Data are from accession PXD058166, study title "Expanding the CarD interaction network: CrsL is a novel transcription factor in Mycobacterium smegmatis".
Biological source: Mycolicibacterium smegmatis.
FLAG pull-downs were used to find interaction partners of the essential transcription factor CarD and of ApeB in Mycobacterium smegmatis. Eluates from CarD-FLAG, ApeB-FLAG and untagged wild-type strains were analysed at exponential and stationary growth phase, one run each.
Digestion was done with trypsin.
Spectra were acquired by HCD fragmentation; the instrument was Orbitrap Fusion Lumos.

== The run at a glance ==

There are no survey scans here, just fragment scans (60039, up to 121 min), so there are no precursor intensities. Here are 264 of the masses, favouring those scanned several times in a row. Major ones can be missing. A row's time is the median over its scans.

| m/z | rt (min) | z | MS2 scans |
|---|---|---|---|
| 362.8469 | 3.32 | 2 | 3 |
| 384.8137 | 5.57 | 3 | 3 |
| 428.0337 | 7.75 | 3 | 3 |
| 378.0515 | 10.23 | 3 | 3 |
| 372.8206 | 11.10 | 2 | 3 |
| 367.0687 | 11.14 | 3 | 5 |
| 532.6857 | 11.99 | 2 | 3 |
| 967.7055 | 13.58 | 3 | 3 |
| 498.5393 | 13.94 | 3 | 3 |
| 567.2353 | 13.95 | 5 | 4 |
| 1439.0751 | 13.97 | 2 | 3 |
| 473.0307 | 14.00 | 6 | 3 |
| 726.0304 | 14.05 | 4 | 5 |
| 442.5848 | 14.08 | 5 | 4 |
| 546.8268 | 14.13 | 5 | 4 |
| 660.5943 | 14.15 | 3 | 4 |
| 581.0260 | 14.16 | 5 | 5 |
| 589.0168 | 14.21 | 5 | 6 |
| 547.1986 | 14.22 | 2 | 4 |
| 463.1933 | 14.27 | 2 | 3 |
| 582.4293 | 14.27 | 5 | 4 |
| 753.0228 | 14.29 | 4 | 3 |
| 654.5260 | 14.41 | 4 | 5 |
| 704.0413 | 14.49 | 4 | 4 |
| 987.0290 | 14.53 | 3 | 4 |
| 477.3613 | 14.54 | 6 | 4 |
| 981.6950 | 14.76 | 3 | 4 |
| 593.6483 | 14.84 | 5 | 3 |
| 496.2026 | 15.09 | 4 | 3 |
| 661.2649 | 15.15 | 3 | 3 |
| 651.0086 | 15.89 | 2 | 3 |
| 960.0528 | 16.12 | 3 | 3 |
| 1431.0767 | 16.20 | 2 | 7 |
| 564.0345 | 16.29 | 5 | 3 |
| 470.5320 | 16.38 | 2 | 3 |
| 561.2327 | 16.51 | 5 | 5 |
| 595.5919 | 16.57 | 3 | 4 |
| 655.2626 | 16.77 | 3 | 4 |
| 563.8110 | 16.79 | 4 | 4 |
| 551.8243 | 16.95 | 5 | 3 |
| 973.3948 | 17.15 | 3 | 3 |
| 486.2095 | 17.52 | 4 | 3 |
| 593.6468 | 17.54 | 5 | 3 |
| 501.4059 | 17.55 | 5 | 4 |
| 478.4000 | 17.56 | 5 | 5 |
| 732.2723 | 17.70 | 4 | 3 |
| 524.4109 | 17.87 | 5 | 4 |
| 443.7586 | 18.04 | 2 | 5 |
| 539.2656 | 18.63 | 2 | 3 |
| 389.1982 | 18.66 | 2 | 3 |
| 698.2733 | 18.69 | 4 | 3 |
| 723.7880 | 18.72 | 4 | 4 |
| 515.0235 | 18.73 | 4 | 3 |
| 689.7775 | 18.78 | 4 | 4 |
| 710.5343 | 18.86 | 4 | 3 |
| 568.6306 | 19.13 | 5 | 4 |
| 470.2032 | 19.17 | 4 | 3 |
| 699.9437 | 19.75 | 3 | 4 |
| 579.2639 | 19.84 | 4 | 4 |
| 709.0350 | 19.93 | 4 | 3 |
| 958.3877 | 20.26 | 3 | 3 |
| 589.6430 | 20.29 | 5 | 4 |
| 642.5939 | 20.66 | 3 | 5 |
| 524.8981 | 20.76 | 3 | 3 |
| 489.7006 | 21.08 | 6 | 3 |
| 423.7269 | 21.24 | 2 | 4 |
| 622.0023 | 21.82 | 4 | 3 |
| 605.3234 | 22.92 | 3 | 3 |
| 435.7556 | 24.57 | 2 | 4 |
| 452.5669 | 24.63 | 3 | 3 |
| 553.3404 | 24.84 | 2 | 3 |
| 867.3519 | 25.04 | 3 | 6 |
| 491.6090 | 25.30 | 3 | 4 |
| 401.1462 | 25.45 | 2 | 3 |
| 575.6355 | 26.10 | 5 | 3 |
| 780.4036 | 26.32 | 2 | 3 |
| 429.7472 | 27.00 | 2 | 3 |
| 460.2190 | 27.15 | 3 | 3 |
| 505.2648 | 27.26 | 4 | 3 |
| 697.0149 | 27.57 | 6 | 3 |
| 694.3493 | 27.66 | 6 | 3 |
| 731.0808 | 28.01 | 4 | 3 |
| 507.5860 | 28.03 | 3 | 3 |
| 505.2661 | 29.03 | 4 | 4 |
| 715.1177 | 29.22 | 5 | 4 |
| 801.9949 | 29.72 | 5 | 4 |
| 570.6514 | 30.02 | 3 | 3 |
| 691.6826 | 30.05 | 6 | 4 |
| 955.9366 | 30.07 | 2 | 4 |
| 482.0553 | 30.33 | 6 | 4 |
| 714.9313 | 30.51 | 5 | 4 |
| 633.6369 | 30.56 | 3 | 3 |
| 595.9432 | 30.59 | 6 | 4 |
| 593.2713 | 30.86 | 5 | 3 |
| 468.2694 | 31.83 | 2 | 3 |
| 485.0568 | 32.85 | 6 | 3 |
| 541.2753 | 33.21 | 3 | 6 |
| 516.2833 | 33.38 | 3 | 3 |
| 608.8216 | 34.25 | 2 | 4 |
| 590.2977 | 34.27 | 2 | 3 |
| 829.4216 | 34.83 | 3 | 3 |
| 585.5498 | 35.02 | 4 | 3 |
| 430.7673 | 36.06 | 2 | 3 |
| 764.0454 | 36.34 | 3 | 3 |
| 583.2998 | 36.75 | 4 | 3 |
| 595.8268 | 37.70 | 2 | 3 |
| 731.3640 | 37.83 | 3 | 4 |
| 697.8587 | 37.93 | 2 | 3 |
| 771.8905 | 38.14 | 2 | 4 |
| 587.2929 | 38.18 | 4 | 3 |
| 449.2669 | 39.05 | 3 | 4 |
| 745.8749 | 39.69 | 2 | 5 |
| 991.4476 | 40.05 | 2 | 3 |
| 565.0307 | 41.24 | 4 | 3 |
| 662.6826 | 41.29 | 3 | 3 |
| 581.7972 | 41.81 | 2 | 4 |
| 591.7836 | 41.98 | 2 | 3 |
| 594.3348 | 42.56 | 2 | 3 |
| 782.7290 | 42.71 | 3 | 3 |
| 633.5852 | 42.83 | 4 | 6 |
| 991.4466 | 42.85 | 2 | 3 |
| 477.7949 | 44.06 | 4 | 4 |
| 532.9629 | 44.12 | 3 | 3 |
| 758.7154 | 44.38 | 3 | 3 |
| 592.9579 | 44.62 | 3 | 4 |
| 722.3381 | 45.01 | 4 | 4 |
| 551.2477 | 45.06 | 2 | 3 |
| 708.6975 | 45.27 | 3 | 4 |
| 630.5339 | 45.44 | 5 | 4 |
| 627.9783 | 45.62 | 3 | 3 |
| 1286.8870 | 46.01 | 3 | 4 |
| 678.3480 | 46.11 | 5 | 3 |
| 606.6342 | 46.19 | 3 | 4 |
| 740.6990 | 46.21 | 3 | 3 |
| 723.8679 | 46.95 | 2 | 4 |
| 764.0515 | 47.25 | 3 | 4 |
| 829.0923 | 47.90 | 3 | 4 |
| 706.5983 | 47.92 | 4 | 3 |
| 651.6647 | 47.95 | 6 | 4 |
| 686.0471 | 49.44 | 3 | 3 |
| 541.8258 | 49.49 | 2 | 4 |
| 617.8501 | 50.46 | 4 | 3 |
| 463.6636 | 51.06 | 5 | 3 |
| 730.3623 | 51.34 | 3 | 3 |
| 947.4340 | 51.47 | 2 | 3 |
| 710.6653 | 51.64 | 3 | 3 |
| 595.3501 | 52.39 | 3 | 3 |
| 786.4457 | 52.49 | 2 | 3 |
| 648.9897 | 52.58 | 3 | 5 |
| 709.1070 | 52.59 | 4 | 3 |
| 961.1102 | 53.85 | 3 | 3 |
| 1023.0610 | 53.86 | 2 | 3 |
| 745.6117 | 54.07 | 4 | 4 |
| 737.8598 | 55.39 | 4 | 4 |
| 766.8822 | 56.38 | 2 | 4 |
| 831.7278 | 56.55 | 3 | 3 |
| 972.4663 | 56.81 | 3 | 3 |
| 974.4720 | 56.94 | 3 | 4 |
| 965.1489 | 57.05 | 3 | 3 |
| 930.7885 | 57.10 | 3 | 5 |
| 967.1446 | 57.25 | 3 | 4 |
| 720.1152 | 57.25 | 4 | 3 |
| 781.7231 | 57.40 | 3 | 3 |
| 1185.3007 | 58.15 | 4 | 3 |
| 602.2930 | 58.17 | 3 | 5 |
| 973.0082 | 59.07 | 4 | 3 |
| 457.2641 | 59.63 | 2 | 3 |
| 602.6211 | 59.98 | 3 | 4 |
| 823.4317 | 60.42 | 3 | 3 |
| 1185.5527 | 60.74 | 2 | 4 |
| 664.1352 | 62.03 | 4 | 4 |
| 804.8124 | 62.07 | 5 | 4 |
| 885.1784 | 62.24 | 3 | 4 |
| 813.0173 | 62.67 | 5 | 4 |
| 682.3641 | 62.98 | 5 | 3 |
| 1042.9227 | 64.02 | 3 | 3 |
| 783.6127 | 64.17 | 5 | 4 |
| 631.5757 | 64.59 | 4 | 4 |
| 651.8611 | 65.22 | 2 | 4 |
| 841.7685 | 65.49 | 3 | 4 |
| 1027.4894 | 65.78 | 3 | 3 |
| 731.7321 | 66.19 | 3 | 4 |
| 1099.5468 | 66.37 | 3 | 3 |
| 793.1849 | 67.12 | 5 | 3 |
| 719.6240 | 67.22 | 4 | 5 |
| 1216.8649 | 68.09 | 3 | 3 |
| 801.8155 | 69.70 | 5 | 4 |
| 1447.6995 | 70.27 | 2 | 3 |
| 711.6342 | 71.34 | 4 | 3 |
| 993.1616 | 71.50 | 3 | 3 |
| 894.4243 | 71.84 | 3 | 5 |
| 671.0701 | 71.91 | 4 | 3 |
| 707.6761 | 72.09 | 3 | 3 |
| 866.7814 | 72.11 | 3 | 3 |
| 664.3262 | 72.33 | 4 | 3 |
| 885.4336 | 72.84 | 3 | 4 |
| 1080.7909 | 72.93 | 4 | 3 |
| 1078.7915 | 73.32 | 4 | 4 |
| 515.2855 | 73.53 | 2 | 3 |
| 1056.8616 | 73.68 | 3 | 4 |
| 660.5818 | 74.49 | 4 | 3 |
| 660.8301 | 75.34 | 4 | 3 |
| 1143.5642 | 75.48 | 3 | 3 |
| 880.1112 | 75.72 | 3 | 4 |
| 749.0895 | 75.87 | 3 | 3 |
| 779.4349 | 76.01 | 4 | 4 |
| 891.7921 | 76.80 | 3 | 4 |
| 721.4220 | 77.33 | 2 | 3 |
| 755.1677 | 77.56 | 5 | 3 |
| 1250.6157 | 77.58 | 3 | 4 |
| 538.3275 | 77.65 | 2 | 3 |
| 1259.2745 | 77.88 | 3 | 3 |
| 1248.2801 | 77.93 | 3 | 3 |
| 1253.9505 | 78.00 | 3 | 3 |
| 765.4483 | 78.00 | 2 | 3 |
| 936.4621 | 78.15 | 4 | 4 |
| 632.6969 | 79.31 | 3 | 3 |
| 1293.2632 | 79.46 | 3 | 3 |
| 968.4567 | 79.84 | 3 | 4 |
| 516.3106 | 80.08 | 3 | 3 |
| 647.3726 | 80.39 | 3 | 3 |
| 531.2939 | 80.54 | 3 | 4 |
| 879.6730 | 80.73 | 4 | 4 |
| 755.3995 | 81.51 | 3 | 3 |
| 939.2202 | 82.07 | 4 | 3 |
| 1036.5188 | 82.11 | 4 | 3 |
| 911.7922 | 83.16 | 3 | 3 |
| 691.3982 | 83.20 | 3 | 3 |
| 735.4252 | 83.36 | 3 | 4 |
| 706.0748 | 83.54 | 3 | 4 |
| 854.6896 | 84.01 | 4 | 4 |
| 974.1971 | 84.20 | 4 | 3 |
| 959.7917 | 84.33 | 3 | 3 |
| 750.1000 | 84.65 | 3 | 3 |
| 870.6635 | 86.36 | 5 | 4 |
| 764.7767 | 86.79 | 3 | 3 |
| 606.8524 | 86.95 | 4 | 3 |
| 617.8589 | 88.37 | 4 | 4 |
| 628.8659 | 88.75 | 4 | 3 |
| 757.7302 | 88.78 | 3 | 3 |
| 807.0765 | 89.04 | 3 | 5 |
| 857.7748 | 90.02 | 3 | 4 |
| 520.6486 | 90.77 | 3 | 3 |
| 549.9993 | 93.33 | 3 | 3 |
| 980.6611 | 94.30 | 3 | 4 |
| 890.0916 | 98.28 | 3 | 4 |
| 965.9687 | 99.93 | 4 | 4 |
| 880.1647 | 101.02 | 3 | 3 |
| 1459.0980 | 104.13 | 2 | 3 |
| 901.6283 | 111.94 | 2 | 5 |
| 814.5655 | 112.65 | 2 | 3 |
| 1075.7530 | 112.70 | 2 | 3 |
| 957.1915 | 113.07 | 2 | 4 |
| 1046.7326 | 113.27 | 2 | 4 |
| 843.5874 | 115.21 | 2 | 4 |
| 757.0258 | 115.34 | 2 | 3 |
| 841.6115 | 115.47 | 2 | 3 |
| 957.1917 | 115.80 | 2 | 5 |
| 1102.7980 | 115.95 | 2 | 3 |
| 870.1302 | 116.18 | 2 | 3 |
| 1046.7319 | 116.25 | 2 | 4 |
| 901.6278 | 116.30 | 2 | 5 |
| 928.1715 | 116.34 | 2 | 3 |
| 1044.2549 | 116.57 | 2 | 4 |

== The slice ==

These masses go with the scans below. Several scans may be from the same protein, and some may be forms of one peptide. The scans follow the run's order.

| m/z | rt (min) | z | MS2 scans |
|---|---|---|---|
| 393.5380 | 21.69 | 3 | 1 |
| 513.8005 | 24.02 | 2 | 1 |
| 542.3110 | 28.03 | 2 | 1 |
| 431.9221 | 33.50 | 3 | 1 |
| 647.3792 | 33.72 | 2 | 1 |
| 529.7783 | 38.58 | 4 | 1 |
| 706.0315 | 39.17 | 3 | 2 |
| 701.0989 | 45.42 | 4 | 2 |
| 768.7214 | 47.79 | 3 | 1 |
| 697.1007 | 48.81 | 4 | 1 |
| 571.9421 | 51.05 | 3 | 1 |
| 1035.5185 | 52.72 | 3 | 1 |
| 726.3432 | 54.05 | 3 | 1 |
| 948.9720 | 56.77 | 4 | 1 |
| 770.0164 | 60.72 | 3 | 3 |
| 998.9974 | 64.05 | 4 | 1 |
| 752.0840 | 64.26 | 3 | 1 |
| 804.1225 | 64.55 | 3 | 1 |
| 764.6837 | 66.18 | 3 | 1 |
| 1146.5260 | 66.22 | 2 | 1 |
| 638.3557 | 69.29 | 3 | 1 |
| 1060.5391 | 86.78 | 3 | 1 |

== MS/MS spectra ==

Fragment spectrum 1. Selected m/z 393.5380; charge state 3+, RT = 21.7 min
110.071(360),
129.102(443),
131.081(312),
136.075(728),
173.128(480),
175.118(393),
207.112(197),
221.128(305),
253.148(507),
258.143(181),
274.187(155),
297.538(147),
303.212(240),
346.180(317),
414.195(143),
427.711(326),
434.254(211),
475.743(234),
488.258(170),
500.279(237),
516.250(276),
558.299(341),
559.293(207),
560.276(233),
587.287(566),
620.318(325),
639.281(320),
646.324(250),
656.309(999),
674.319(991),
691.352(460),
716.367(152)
Fragment assignments: 175.118 is y1 +R, 303.212 is y2 +K, 434.254 is y3 +M, 253.148 is y4^2+ +A, 620.318 is y5 +D, 691.352 is y6 +A, 346.180 is y6^2+, 427.711 is y7^2+ +Y, 559.293 is b5, 674.319 is b6 +D, 475.743 is y8-NH3^2+, 656.309 is b6-H2O, 136.075 is imm. Y
Proposed peptide: NPLYADAMKR [99%]

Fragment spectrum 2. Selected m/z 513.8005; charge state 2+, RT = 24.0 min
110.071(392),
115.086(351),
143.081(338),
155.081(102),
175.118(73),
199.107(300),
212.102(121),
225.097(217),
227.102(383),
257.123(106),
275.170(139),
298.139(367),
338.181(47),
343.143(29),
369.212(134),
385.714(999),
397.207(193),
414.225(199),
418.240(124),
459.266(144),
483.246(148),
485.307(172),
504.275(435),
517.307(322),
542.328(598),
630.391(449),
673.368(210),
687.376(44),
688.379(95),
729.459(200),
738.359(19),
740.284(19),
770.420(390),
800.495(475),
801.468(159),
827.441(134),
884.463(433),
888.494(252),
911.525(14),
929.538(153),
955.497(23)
Fragment assignments: 175.118 is y1 +R, 418.240 is y4 +ATA, 517.307 is y5 +V, 630.391 is y6 +I, 729.459 is y7 +V, 800.495 is y8 +A, 929.538 is y9 +E, 227.102 is b2 +PE, 298.139 is b3 +A, 397.207 is b4 +V, 911.525 is y9-H2O, 199.107 is a2, 369.212 is a4
Proposed peptide: PEAVIVATAR [99%]
Looks chimeric with: AAGGPMGPLGAK [z=2] - 143.081 is b2, 257.123 is b4, 275.170 is y3, 485.307 is y5, 542.328 is y6, 673.368 is y7, 770.420 is y8, 827.441 is y9, 884.463 is y10, 955.497 is y11

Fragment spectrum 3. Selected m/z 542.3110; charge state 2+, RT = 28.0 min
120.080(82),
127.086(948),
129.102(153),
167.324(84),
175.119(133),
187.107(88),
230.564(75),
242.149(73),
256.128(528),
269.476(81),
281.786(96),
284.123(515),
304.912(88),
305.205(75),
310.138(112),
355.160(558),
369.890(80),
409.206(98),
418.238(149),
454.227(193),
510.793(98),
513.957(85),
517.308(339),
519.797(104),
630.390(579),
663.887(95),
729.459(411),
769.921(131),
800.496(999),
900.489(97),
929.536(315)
Against scan 2, this peptide measures about 57.02 Da heavier. Recurring here: scan 2's y1, y4, y5, y6, y7, y8 and y9. Shifted by that mass: scan 2's b2 to 284.123, b3 to 355.160, b4 to 454.227.
Fragment assignments: 175.119 is y1 +R, 418.238 is y4 +ATA, 517.308 is y5 +V, 630.390 is y6 +I, 729.459 is y7 +V, 800.496 is y8 +A, 929.536 is y9 +E, 284.123 is b2 +[+57.0215]-PE, 355.160 is b3 +A, 454.227 is b4 +V, 127.086 is a1, 256.128 is a2
Proposed peptide: [+57.0215]-PEAVIVATAR [85%]

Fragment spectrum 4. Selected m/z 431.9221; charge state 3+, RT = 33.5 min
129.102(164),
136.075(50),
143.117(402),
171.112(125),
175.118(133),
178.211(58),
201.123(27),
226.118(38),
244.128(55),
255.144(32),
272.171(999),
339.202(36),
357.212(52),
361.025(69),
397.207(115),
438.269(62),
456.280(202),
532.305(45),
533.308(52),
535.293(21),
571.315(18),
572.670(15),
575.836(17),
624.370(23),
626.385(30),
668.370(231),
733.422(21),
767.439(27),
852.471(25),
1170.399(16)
Fragment assignments: 175.118 is y1 +R, 272.171 is y2 +P, 571.315 is y5 +ALD, 668.370 is y6 +P, 767.439 is y7 +V, 171.112 is b2 +AV, 626.385 is b6, 255.144 is y2-NH3, 143.117 is a2, 244.128 is int. DK, 357.212 is int. LDK, 397.207 is int. PALD, 456.280 is int. VLDK
Proposed peptide: AVLDKVPALDPR [99%]

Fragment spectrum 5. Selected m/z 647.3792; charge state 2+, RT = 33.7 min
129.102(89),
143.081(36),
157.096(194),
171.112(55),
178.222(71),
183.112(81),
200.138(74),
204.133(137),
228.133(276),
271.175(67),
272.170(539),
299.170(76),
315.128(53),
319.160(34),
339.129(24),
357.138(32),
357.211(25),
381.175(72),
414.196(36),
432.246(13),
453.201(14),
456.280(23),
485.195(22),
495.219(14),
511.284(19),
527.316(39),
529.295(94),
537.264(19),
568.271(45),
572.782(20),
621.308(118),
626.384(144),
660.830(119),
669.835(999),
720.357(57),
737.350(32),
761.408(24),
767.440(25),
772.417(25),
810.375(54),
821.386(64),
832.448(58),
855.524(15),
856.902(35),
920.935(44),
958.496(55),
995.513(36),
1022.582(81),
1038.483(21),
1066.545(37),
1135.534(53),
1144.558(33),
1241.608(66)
The same neutral mass as scan 4, at another charge and at about the same time. Shared peaks include that scan's b2, b6, y2 and y7.
Fragment assignments: 272.170 is y2 +PR, 767.440 is y7, 171.112 is b2 +AV, 527.316 is b5 +LDK, 626.384 is b6 +V, 1022.582 is b10
Proposed peptide: AVLDKVPALDPR [90%]
Looks chimeric with: VGAADSTPPADWDKPLDGK [z=3] - 157.096 is b2, 204.133 is y2, 228.133 is b3, 299.170 is b4, 319.160 is y3, 414.196 is b5, 432.246 is y4, 529.295 is y5, 772.417 is y7, 958.496 is y8, 1144.558 is y10, 1241.608 is y11

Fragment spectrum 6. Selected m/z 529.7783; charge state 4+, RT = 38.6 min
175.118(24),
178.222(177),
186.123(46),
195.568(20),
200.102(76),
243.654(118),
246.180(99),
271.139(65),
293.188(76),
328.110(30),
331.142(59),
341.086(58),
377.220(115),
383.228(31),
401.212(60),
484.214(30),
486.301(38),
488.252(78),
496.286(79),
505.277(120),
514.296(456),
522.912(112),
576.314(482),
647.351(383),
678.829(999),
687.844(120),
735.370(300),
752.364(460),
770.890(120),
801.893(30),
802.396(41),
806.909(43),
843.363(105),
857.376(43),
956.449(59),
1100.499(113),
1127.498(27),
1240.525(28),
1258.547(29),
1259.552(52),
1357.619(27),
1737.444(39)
Fragment assignments: 246.180 is y2 +VK, 377.220 is y3 +M, 505.277 is y4 +Q, 576.314 is y5 +A, 647.351 is y6 +A, 687.844 is y12^2+, 752.364 is y13^2+ +E, 801.893 is y14^2+ +V, 401.212 is b5, 514.296 is b6 +L, 678.829 is b13^2+, 735.370 is b14^2+ +L, 770.890 is b15^2+ +A, 488.252 is y4-NH3, 496.286 is b6-H2O, 486.301 is a6, 186.123 is int. GK, 200.102 is int. AQ, 271.139 is int. AAQ, 328.110 is int. PDD, 331.142 is int. AQM, 484.214 is int. RPDD, 802.396 is y14^2+ iso1
Proposed peptide: AGKGSLVEMRPDDLAAQMVK [99%]

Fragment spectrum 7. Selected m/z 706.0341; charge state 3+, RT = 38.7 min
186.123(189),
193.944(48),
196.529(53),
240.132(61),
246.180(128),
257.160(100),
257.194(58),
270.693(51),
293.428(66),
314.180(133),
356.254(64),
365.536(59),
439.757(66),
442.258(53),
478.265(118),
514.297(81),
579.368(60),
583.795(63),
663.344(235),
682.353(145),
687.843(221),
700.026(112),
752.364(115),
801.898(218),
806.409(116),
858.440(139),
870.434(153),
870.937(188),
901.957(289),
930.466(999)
The same neutral mass as scan 6, in a different charge state and at about the same time. The peaks in common include scan 6's b6, y2, y12^2+, y13^2+ and y14^2+.
Fragment assignments: 246.180 is y2 +VK, 687.843 is y12^2+, 752.364 is y13^2+ +E, 801.898 is y14^2+ +V, 858.440 is y15^2+ +L, 901.957 is y16^2+ +S, 930.466 is y17^2+ +G, 663.344 is y18^3+ +K, 682.353 is y19^3+ +G, 257.160 is b3 +AGK, 314.180 is b4 +G, 514.297 is b6 +SL, 806.409 is b16^2+, 870.434 is b17^2+ +Q, 240.132 is b3-NH3, 700.026 is p-H2O^3+, 186.123 is int. GK, 870.937 is b17^2+ iso1
Proposed peptide: AGKGSLVEMRPDDLAAQMVK [90%]

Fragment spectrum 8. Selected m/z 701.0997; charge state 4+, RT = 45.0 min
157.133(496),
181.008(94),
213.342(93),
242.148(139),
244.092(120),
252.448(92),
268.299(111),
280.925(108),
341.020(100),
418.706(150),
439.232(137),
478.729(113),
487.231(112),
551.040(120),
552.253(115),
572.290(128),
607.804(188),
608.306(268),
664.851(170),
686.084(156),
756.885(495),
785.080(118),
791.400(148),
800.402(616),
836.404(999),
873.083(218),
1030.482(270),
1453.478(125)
Fragment assignments: 836.404 is y8, 418.706 is y8^2+, 487.231 is y9^2+ +H, 1030.482 is y10 +G, 572.290 is y11^2+ +L, 607.804 is y12^2+ +A, 756.885 is y16^2+, 800.402 is y17^2+ +S, 873.083 is y26^3+, 242.148 is b3 +ALG, 552.253 is b10^2+, 791.400 is y17-H2O^2+, 157.133 is a2, 608.306 is y12^2+ iso1
Proposed peptide: ALGM[+15.9949]DEDKLNVSGGAIALGHPFGMTGAR [90%]

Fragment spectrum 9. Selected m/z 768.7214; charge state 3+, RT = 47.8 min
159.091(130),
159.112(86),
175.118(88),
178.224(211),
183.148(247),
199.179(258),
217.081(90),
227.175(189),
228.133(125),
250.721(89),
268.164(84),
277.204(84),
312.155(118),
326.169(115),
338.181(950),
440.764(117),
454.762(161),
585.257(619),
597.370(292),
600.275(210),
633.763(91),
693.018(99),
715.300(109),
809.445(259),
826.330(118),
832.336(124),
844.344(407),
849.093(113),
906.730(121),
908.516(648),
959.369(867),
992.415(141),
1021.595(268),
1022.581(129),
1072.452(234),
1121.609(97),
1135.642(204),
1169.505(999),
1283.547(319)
Fragment assignments: 175.118 is y1 +R, 338.181 is y2 +Y, 600.275 is y4 +FD, 715.300 is y5 +D, 844.344 is y6 +E, 959.369 is y7 +D, 1072.452 is y8 +L, 1169.505 is y9 +P, 585.257 is y9^2+, 1283.547 is y10 +N, 227.175 is b2 +IL, 597.370 is b5 +QKN, 809.445 is b7 +PD, 908.516 is b8 +V, 454.762 is b8^2+, 1021.595 is b9 +I, 1135.642 is b10 +N, 826.330 is y6-H2O, 633.763 is y10-NH3^2+, 199.179 is a2, 228.133 is int. IN, 312.155 is int. PDV, 326.169 is int. PLD
Proposed peptide: ILQKNPDVINPLDEDFDYR [99%]

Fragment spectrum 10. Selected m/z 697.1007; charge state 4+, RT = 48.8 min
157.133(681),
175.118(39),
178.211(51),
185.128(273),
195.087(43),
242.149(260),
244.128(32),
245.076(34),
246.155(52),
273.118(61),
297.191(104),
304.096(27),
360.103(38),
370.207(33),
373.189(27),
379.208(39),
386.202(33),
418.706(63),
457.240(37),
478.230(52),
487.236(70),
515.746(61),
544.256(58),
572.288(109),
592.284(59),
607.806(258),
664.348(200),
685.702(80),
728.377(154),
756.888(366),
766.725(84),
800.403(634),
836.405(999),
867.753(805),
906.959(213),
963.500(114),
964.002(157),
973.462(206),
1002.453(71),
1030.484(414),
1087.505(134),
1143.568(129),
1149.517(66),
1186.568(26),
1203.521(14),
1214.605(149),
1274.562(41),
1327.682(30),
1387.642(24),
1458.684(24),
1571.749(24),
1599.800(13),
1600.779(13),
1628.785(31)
Against scan 8, this peptide measures about 16.00 Da lighter. Shared peaks include that scan's b3, y8, y8^2+, y10, y11^2+, y12^2+, y16^2+ and y17^2+. Moved by the same mass, divided by the ion's charge: scan 8's b10^2+ to 544.256, y26^3+ to 867.753.
Fragment assignments: 175.118 is y1 +R, 246.155 is y2 +A, 592.284 is y6, 836.405 is y8 +PF, 418.706 is y8^2+, 1030.484 is y10 +GH, 515.746 is y10^2+, 1143.568 is y11 +L, 572.288 is y11^2+, 1214.605 is y12 +A, 607.806 is y12^2+, 1327.682 is y13 +I, 664.348 is y13^2+, 728.377 is y15^2+ +GA, 756.888 is y16^2+ +G, 1599.800 is y17 +S, 800.403 is y17^2+, 963.500 is y20^2+ +LNV, 766.725 is y23^3+ +EDK, 867.753 is y26^3+ +GMD, 185.128 is b2 +AL, 242.149 is b3 +G, 373.189 is b4 +M, 973.462 is b9, 487.236 is b9^2+, 1087.505 is b10 +N, 544.256 is b10^2+, 1186.568 is b11 +V, 1387.642 is b14 +SGG, 1458.684 is b15 +A, 906.959 is b19^2+, 478.230 is b9-H2O^2+, 157.133 is a2, 195.087 is int. GH, 244.128 is int. DK, 245.076 is int. DE, 273.118 is int. SGGA, 304.096 is int. GMD, 360.103 is int. DED, 379.208 is int. ALGH, 964.002 is y20^2+ iso1
Proposed peptide: ALGMDEDKLNVSGGAIALGHPFGMTGAR [99%]

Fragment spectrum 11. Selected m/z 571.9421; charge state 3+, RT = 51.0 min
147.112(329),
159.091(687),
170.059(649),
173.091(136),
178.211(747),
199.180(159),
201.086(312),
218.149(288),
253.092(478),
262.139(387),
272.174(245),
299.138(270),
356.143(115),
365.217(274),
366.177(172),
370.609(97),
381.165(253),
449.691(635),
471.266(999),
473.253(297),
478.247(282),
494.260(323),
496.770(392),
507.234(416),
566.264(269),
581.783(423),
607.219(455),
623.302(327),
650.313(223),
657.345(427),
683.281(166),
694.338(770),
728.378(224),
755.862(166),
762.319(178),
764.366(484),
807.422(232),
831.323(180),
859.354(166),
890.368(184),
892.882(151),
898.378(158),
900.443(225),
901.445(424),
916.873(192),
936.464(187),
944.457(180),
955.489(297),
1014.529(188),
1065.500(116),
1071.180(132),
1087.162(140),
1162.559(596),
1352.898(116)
Fragment assignments: 147.112 is y1 +K, 218.149 is y2 +A, 365.217 is y3 +F, 494.260 is y4 +E, 623.302 is y5 +E, 694.338 is y6 +A, 807.422 is y7 +L, 936.464 is y8 +E, 1065.500 is y9 +E, 1162.559 is y10 +P, 581.783 is y10^2+, 650.313 is y11^2+ +H, 764.366 is y13^2+ +LD, 272.174 is a2, 566.264 is p-NH3^3+, 356.143 is int. PEE, 366.177 is int. LDH, 159.091 is imm. W
Proposed peptide: WLDHPEELAEEFAK [99%]

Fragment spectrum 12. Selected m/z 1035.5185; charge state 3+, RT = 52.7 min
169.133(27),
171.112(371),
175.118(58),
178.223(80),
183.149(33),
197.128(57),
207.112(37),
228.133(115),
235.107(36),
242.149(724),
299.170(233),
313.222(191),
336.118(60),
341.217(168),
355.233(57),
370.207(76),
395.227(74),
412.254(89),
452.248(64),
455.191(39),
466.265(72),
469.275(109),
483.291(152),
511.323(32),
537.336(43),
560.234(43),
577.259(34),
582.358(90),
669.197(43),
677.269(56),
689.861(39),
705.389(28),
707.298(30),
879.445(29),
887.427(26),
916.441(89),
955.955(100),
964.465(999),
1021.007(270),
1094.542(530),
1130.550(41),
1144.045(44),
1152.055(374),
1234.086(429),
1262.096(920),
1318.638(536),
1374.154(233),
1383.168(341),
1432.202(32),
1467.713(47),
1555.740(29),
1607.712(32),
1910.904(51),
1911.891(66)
Fragment assignments: 175.118 is y1 +R, 705.389 is y6, 879.445 is y8 +SS, 887.427 is y15^2+, 964.465 is y17^2+ +PG, 1021.007 is y18^2+ +L, 1094.542 is y19^2+ +F, 1152.055 is y20^2+ +D, 1262.096 is y22^2+ +GY, 1318.638 is y23^2+ +L, 1432.202 is y25^2+ +VQ, 1467.713 is y26^2+ +A, 171.112 is b2 +AV, 242.149 is b3 +A, 341.217 is b4 +V, 469.275 is b5 +Q, 582.358 is b6 +L, 1910.904 is y17-NH3, 955.955 is y17-NH3^2+, 1374.154 is y24-NH3^2+, 452.248 is b5-NH3, 313.222 is a4, 228.133 is int. VQ, 299.170 is int. AVQ, 336.118 is int. GYD, 412.254 is int. AVQL
Proposed peptide: AVAVQLGYDFLPGTTVNRYC[+57.0215]SSSLQTTR [90%]

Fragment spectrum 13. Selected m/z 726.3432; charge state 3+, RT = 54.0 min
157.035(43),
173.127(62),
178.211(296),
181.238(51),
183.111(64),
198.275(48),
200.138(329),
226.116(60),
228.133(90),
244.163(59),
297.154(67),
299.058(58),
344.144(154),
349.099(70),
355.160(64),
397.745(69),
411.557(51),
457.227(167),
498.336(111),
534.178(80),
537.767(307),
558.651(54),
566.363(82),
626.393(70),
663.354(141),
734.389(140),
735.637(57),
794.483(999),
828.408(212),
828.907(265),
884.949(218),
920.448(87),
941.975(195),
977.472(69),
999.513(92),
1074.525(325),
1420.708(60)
Fragment assignments: 663.354 is y6, 734.389 is y7 +A, 920.448 is y9 +GE, 977.472 is y10 +G, 1074.525 is y11 +P, 537.767 is y11^2+, 344.144 is b3 +IDD, 457.227 is b4 +L, 349.099 is int. MGC[+57.0215]
Proposed peptide: IDDLIMGC[+57.0215]GQPGGEAGFNIGR [90%]

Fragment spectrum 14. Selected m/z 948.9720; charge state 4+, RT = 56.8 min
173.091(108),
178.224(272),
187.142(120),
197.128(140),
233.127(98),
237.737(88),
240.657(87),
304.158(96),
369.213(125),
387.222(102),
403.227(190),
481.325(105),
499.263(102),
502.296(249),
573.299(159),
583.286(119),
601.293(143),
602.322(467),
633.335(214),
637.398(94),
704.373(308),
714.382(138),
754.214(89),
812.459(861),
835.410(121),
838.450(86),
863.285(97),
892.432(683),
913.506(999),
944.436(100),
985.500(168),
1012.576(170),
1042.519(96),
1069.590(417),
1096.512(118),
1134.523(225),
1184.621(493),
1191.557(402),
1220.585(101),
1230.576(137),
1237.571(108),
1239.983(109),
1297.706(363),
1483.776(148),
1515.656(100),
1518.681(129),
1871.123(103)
Fragment assignments: 304.158 is y2 +ER, 403.227 is y3 +V, 502.296 is y4 +V, 633.335 is y5 +M, 704.373 is y6 +A, 835.410 is y7 +M, 892.432 is y8 +G, 1134.523 is y11 +GGQ, 1191.557 is y12 +G, 387.222 is b4, 197.128 is b2-H2O, 369.213 is b4-H2O, 187.142 is a2
Proposed peptide: ITATLLNNLQTHDKTFGIETMC[+57.0215]VGGGQGMAMVVER [90%]

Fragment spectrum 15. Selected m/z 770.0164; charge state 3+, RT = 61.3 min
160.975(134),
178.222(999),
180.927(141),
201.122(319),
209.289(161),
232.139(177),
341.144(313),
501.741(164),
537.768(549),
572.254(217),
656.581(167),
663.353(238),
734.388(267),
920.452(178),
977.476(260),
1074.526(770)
Compared with scan 13, this peptide measures about 131.02 Da heavier. The peaks in common include scan 13's y6, y7, y9, y10, y11 and y11^2+.
Fragment assignments: 232.139 is y2 +GR, 663.353 is y6, 734.388 is y7 +A, 920.452 is y9 +GE, 977.476 is y10 +G, 1074.526 is y11 +P, 537.768 is y11^2+, 572.254 is b5, 201.122 is a2, 341.144 is int. PGGE
Proposed peptide: DIDDLIM[+15.9949]GC[+57.0215]GQPGGEAGFNIGR [90%]

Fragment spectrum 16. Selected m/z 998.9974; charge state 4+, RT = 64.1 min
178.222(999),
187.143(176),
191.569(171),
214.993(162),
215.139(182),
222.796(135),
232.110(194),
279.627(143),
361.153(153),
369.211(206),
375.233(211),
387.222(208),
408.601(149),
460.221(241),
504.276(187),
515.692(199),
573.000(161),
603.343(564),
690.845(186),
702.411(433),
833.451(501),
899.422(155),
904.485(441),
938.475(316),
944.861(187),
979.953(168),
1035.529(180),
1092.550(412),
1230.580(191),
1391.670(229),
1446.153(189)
Compared with scan 14, the neutral mass is about 200.10 Da heavier. The peaks in common include scan 14's b4. Shifted by that mass: scan 14's y3 to 603.343 (y5 here), y4 to 702.411 (y6 here), y5 to 833.451 (y7 here), y6 to 904.485 (y8 here), y7 to 1035.529 (y9 here).
Fragment assignments: 375.233 is y3 +RLS, 504.276 is y4 +E, 603.343 is y5 +V, 702.411 is y6 +V, 833.451 is y7 +M, 904.485 is y8 +A, 1035.529 is y9 +M, 1092.550 is y10 +G, 1391.670 is y14, 215.139 is b2 +IT, 387.222 is b4 +AT, 369.211 is b4-H2O, 187.143 is a2
Proposed peptide: ITATLLNNLQTHDKTFGIETMC[+57.0215]VGGGQGMAMVVERLS [90%]

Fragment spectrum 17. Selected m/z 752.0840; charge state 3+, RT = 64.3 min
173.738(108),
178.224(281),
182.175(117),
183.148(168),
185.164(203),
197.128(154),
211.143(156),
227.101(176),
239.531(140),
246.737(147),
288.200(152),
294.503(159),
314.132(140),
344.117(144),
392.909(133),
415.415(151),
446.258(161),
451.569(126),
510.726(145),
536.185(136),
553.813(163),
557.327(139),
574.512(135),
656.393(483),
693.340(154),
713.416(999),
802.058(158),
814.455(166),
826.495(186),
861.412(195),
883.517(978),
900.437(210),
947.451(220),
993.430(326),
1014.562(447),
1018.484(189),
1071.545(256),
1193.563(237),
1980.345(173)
Fragment assignments: 446.258 is y4, 656.393 is y6 +PI, 713.416 is y7 +G, 826.495 is y8 +L, 883.517 is y9 +G, 1014.562 is y10 +M, 557.327 is b6, 814.455 is b9 +SGL, 185.164 is a2, 183.148 is int. PI-CO, 211.143 is int. PI, 227.101 is int. PE, 314.132 is int. SPE
Proposed peptide: IVSTGVSGLSPEIMGLGPIEAVK [90%]

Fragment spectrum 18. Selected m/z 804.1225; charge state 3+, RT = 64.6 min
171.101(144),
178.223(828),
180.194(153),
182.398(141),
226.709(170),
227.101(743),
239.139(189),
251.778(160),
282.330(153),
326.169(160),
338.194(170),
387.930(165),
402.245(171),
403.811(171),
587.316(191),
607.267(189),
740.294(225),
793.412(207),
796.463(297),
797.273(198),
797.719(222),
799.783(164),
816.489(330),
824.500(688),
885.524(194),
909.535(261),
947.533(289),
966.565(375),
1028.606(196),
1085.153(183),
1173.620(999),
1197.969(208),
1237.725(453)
Fragment assignments: 402.245 is y4, 816.489 is y8, 947.533 is y9 +M, 1173.620 is y11 +PE, 587.316 is y11^2+, 796.463 is b7, 909.535 is b8 +L, 966.565 is b9 +G, 1237.725 is b12 +LSA
Proposed peptide: LIDRANLLGLSAPEMTTLVGGLR [90%]

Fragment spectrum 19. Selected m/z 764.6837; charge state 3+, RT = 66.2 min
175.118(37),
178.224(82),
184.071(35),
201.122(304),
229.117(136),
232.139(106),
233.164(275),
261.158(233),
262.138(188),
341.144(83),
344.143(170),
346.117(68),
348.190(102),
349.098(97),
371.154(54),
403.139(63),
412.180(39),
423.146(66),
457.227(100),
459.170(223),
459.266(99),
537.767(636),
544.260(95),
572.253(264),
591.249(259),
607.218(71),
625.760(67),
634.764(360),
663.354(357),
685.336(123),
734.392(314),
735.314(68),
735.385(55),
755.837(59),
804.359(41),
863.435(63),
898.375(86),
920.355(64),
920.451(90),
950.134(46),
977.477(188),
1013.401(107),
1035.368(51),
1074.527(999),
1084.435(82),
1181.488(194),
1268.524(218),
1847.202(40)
Against scan 15, the neutral mass is about 16.00 Da lighter. Shared peaks include scan 15's b5, y2, y6, y7, y9, y10, y11 and y11^2+.
Fragment assignments: 175.118 is y1 +R, 232.139 is y2 +G, 459.266 is y4 +NI, 663.354 is y6 +GF, 734.392 is y7 +A, 863.435 is y8 +E, 920.451 is y9 +G, 977.477 is y10 +G, 1074.527 is y11 +P, 537.767 is y11^2+, 804.359 is y16^2+, 229.117 is b2 +DI, 344.143 is b3 +D, 459.170 is b4 +D, 572.253 is b5 +L, 685.336 is b6 +I, 201.122 is a2, 544.260 is a5, 341.144 is int. PGGE, 346.117 is int. C[+57.0215]GQ, 349.098 is int. MGC[+57.0215], 403.139 is int. GC[+57.0215]GQ, 412.180 is int. PGGEA, 457.227 is int. IDDL
Proposed peptide: DIDDLIMGC[+57.0215]GQPGGEAGFNIGR [99%]

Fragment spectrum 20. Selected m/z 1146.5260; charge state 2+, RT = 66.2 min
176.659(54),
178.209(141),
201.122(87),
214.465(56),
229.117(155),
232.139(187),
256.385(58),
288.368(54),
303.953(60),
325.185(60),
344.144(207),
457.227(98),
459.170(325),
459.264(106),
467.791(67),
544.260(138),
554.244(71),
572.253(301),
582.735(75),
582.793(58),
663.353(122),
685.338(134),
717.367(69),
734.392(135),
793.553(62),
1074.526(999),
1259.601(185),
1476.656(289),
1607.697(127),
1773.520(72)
Same neutral mass as scan 19, in a different charge state and at about the same time. Recurring here: scan 19's b4, b5, b6, y2, y4, y6, y7 and y11.
Fragment assignments: 232.139 is y2 +GR, 459.264 is y4 +NI, 663.353 is y6 +GF, 734.392 is y7 +A, 1074.526 is y11, 1259.601 is y13 +GQ, 1476.656 is y15 +GC[+57.0215], 1607.697 is y16 +M, 229.117 is b2 +DI, 344.144 is b3 +D, 459.170 is b4 +D, 572.253 is b5 +L, 685.338 is b6 +I, 717.367 is y7-NH3, 554.244 is b5-H2O, 201.122 is a2, 544.260 is a5, 457.227 is int. IDDL
Proposed peptide: DIDDLIMGC[+57.0215]GQPGGEAGFNIGR [99%]

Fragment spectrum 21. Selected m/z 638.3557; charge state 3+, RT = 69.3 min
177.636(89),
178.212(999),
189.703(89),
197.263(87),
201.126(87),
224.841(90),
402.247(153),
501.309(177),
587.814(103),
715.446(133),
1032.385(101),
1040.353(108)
Fragment assignments: 402.247 is y4, 501.309 is y5 +V, 715.446 is y7 +TL
Proposed peptide: ANLLGLSAPEMTTLVGGLR [60%]

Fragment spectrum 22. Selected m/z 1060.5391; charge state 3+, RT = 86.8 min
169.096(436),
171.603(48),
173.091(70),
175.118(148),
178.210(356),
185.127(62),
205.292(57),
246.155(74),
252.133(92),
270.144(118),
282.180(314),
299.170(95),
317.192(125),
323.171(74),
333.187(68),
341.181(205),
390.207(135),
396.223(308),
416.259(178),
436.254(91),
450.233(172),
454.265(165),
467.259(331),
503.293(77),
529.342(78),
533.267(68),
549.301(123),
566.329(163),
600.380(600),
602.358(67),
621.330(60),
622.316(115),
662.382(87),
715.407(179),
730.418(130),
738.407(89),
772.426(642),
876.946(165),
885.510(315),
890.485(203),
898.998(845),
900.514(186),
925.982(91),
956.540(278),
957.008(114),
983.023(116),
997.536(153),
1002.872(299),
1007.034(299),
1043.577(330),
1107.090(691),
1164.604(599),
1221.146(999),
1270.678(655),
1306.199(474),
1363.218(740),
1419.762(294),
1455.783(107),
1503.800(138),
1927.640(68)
Fragment assignments: 175.118 is y1 +R, 246.155 is y2 +A, 333.187 is y3 +S, 390.207 is y4 +G, 503.293 is y5 +L, 602.358 is y6 +V, 730.418 is y7 +Q, 900.514 is y9 +AV, 185.127 is b2 +AL
Proposed peptide: ALANANMTIGDIDLYEINEAFAVQVLGSAR [90%]
Looks chimeric with: ATPALNAVLDSLTDQRGAEVLSALGDALVAAR [z=3] - 173.091 is b2, 270.144 is b3, 317.192 is y3, 341.181 is b4, 416.259 is y4, 454.265 is b5, 529.342 is y5, 600.380 is y6, 715.407 is y7, 738.407 is b8, 772.426 is y8, 885.510 is y9, 1043.577 is y11

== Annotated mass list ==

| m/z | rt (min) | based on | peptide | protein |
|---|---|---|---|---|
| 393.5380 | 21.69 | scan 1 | NPLYADAMKR | Beta-ketoadipyl CoA thiolase (A0R2Y1) |
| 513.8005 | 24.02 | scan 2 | PEAVIVATAR | Beta-ketoadipyl CoA thiolase (A0R2Y1) |
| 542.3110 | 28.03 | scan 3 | [+57.0215]-PEAVIVATAR | Beta-ketoadipyl CoA thiolase (A0R2Y1) |
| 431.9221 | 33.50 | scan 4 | AVLDKVPALDPR | Beta-ketoadipyl CoA thiolase (A0R2Y1) |
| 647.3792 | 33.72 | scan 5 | AVLDKVPALDPR | Beta-ketoadipyl CoA thiolase (A0R2Y1) |
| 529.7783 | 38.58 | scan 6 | AGKGSLVEMRPDDLAAQMVK | Beta-ketoadipyl CoA thiolase (A0R2Y1) |
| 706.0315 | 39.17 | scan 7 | AGKGSLVEMRPDDLAAQMVK | Beta-ketoadipyl CoA thiolase (A0R2Y1) |
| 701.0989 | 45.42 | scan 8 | ALGM[+15.9949]DEDKLNVSGGAIALGHPFGMTGAR | Beta-ketoadipyl CoA thiolase (A0R2Y1) |
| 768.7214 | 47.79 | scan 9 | ILQKNPDVINPLDEDFDYR | katG1 |
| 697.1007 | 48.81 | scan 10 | ALGMDEDKLNVSGGAIALGHPFGMTGAR | Beta-ketoadipyl CoA thiolase (A0R2Y1) |
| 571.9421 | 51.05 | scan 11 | WLDHPEELAEEFAK | katG1 |
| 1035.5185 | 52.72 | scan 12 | AVAVQLGYDFLPGTTVNRYC[+57.0215]SSSLQTTR | Beta-ketoadipyl CoA thiolase (A0R2Y1) |
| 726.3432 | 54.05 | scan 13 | IDDLIMGC[+57.0215]GQPGGEAGFNIGR | Beta-ketoadipyl CoA thiolase (A0R2Y1) |
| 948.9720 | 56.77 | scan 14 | ITATLLNNLQTHDKTFGIETMC[+57.0215]VGGGQGMAMVVER | Beta-ketoadipyl CoA thiolase (A0R2Y1) |
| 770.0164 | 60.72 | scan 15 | DIDDLIM[+15.9949]GC[+57.0215]GQPGGEAGFNIGR | Beta-ketoadipyl CoA thiolase (A0R2Y1) |
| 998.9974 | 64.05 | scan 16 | ITATLLNNLQTHDKTFGIETMC[+57.0215]VGGGQGMAMVVERLS | Beta-ketoadipyl CoA thiolase (A0R2Y1) |
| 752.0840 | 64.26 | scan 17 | IVSTGVSGLSPEIMGLGPIEAVK | Beta-ketoadipyl CoA thiolase (A0R2Y1) |
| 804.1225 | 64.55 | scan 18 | LIDRANLLGLSAPEMTTLVGGLR | katG1 |
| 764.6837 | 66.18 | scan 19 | DIDDLIMGC[+57.0215]GQPGGEAGFNIGR | Beta-ketoadipyl CoA thiolase (A0R2Y1) |
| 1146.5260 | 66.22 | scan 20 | DIDDLIMGC[+57.0215]GQPGGEAGFNIGR | Beta-ketoadipyl CoA thiolase (A0R2Y1) |
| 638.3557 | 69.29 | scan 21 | ANLLGLSAPEMTTLVGGLR (uncertain) | katG1, if the peptide is right |
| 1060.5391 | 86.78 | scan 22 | ALANANMTIGDIDLYEINEAFAVQVLGSAR | Beta-ketoadipyl CoA thiolase (A0R2Y1) |

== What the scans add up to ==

- Scans 1, 2, 3, 4, 5, 6, 7, 8, 10, 12, 13, 14, 15, 16, 17, 19, 20 and 22: 12 peptides of Beta-ketoadipyl CoA thiolase (MSMEG_5273, A0R2Y1). These scans cover residues 2-11, 17-98, 136-145, 287-309 and 311-405 of its 405 residues.
- Scans 9, 11 and 18: 3 peptides of Catalase-peroxidase 1 (katG1, A0R609). These scans cover residues 53-71, 404-417 and 608-630 of its 739 residues. Scan 21 may belong here too.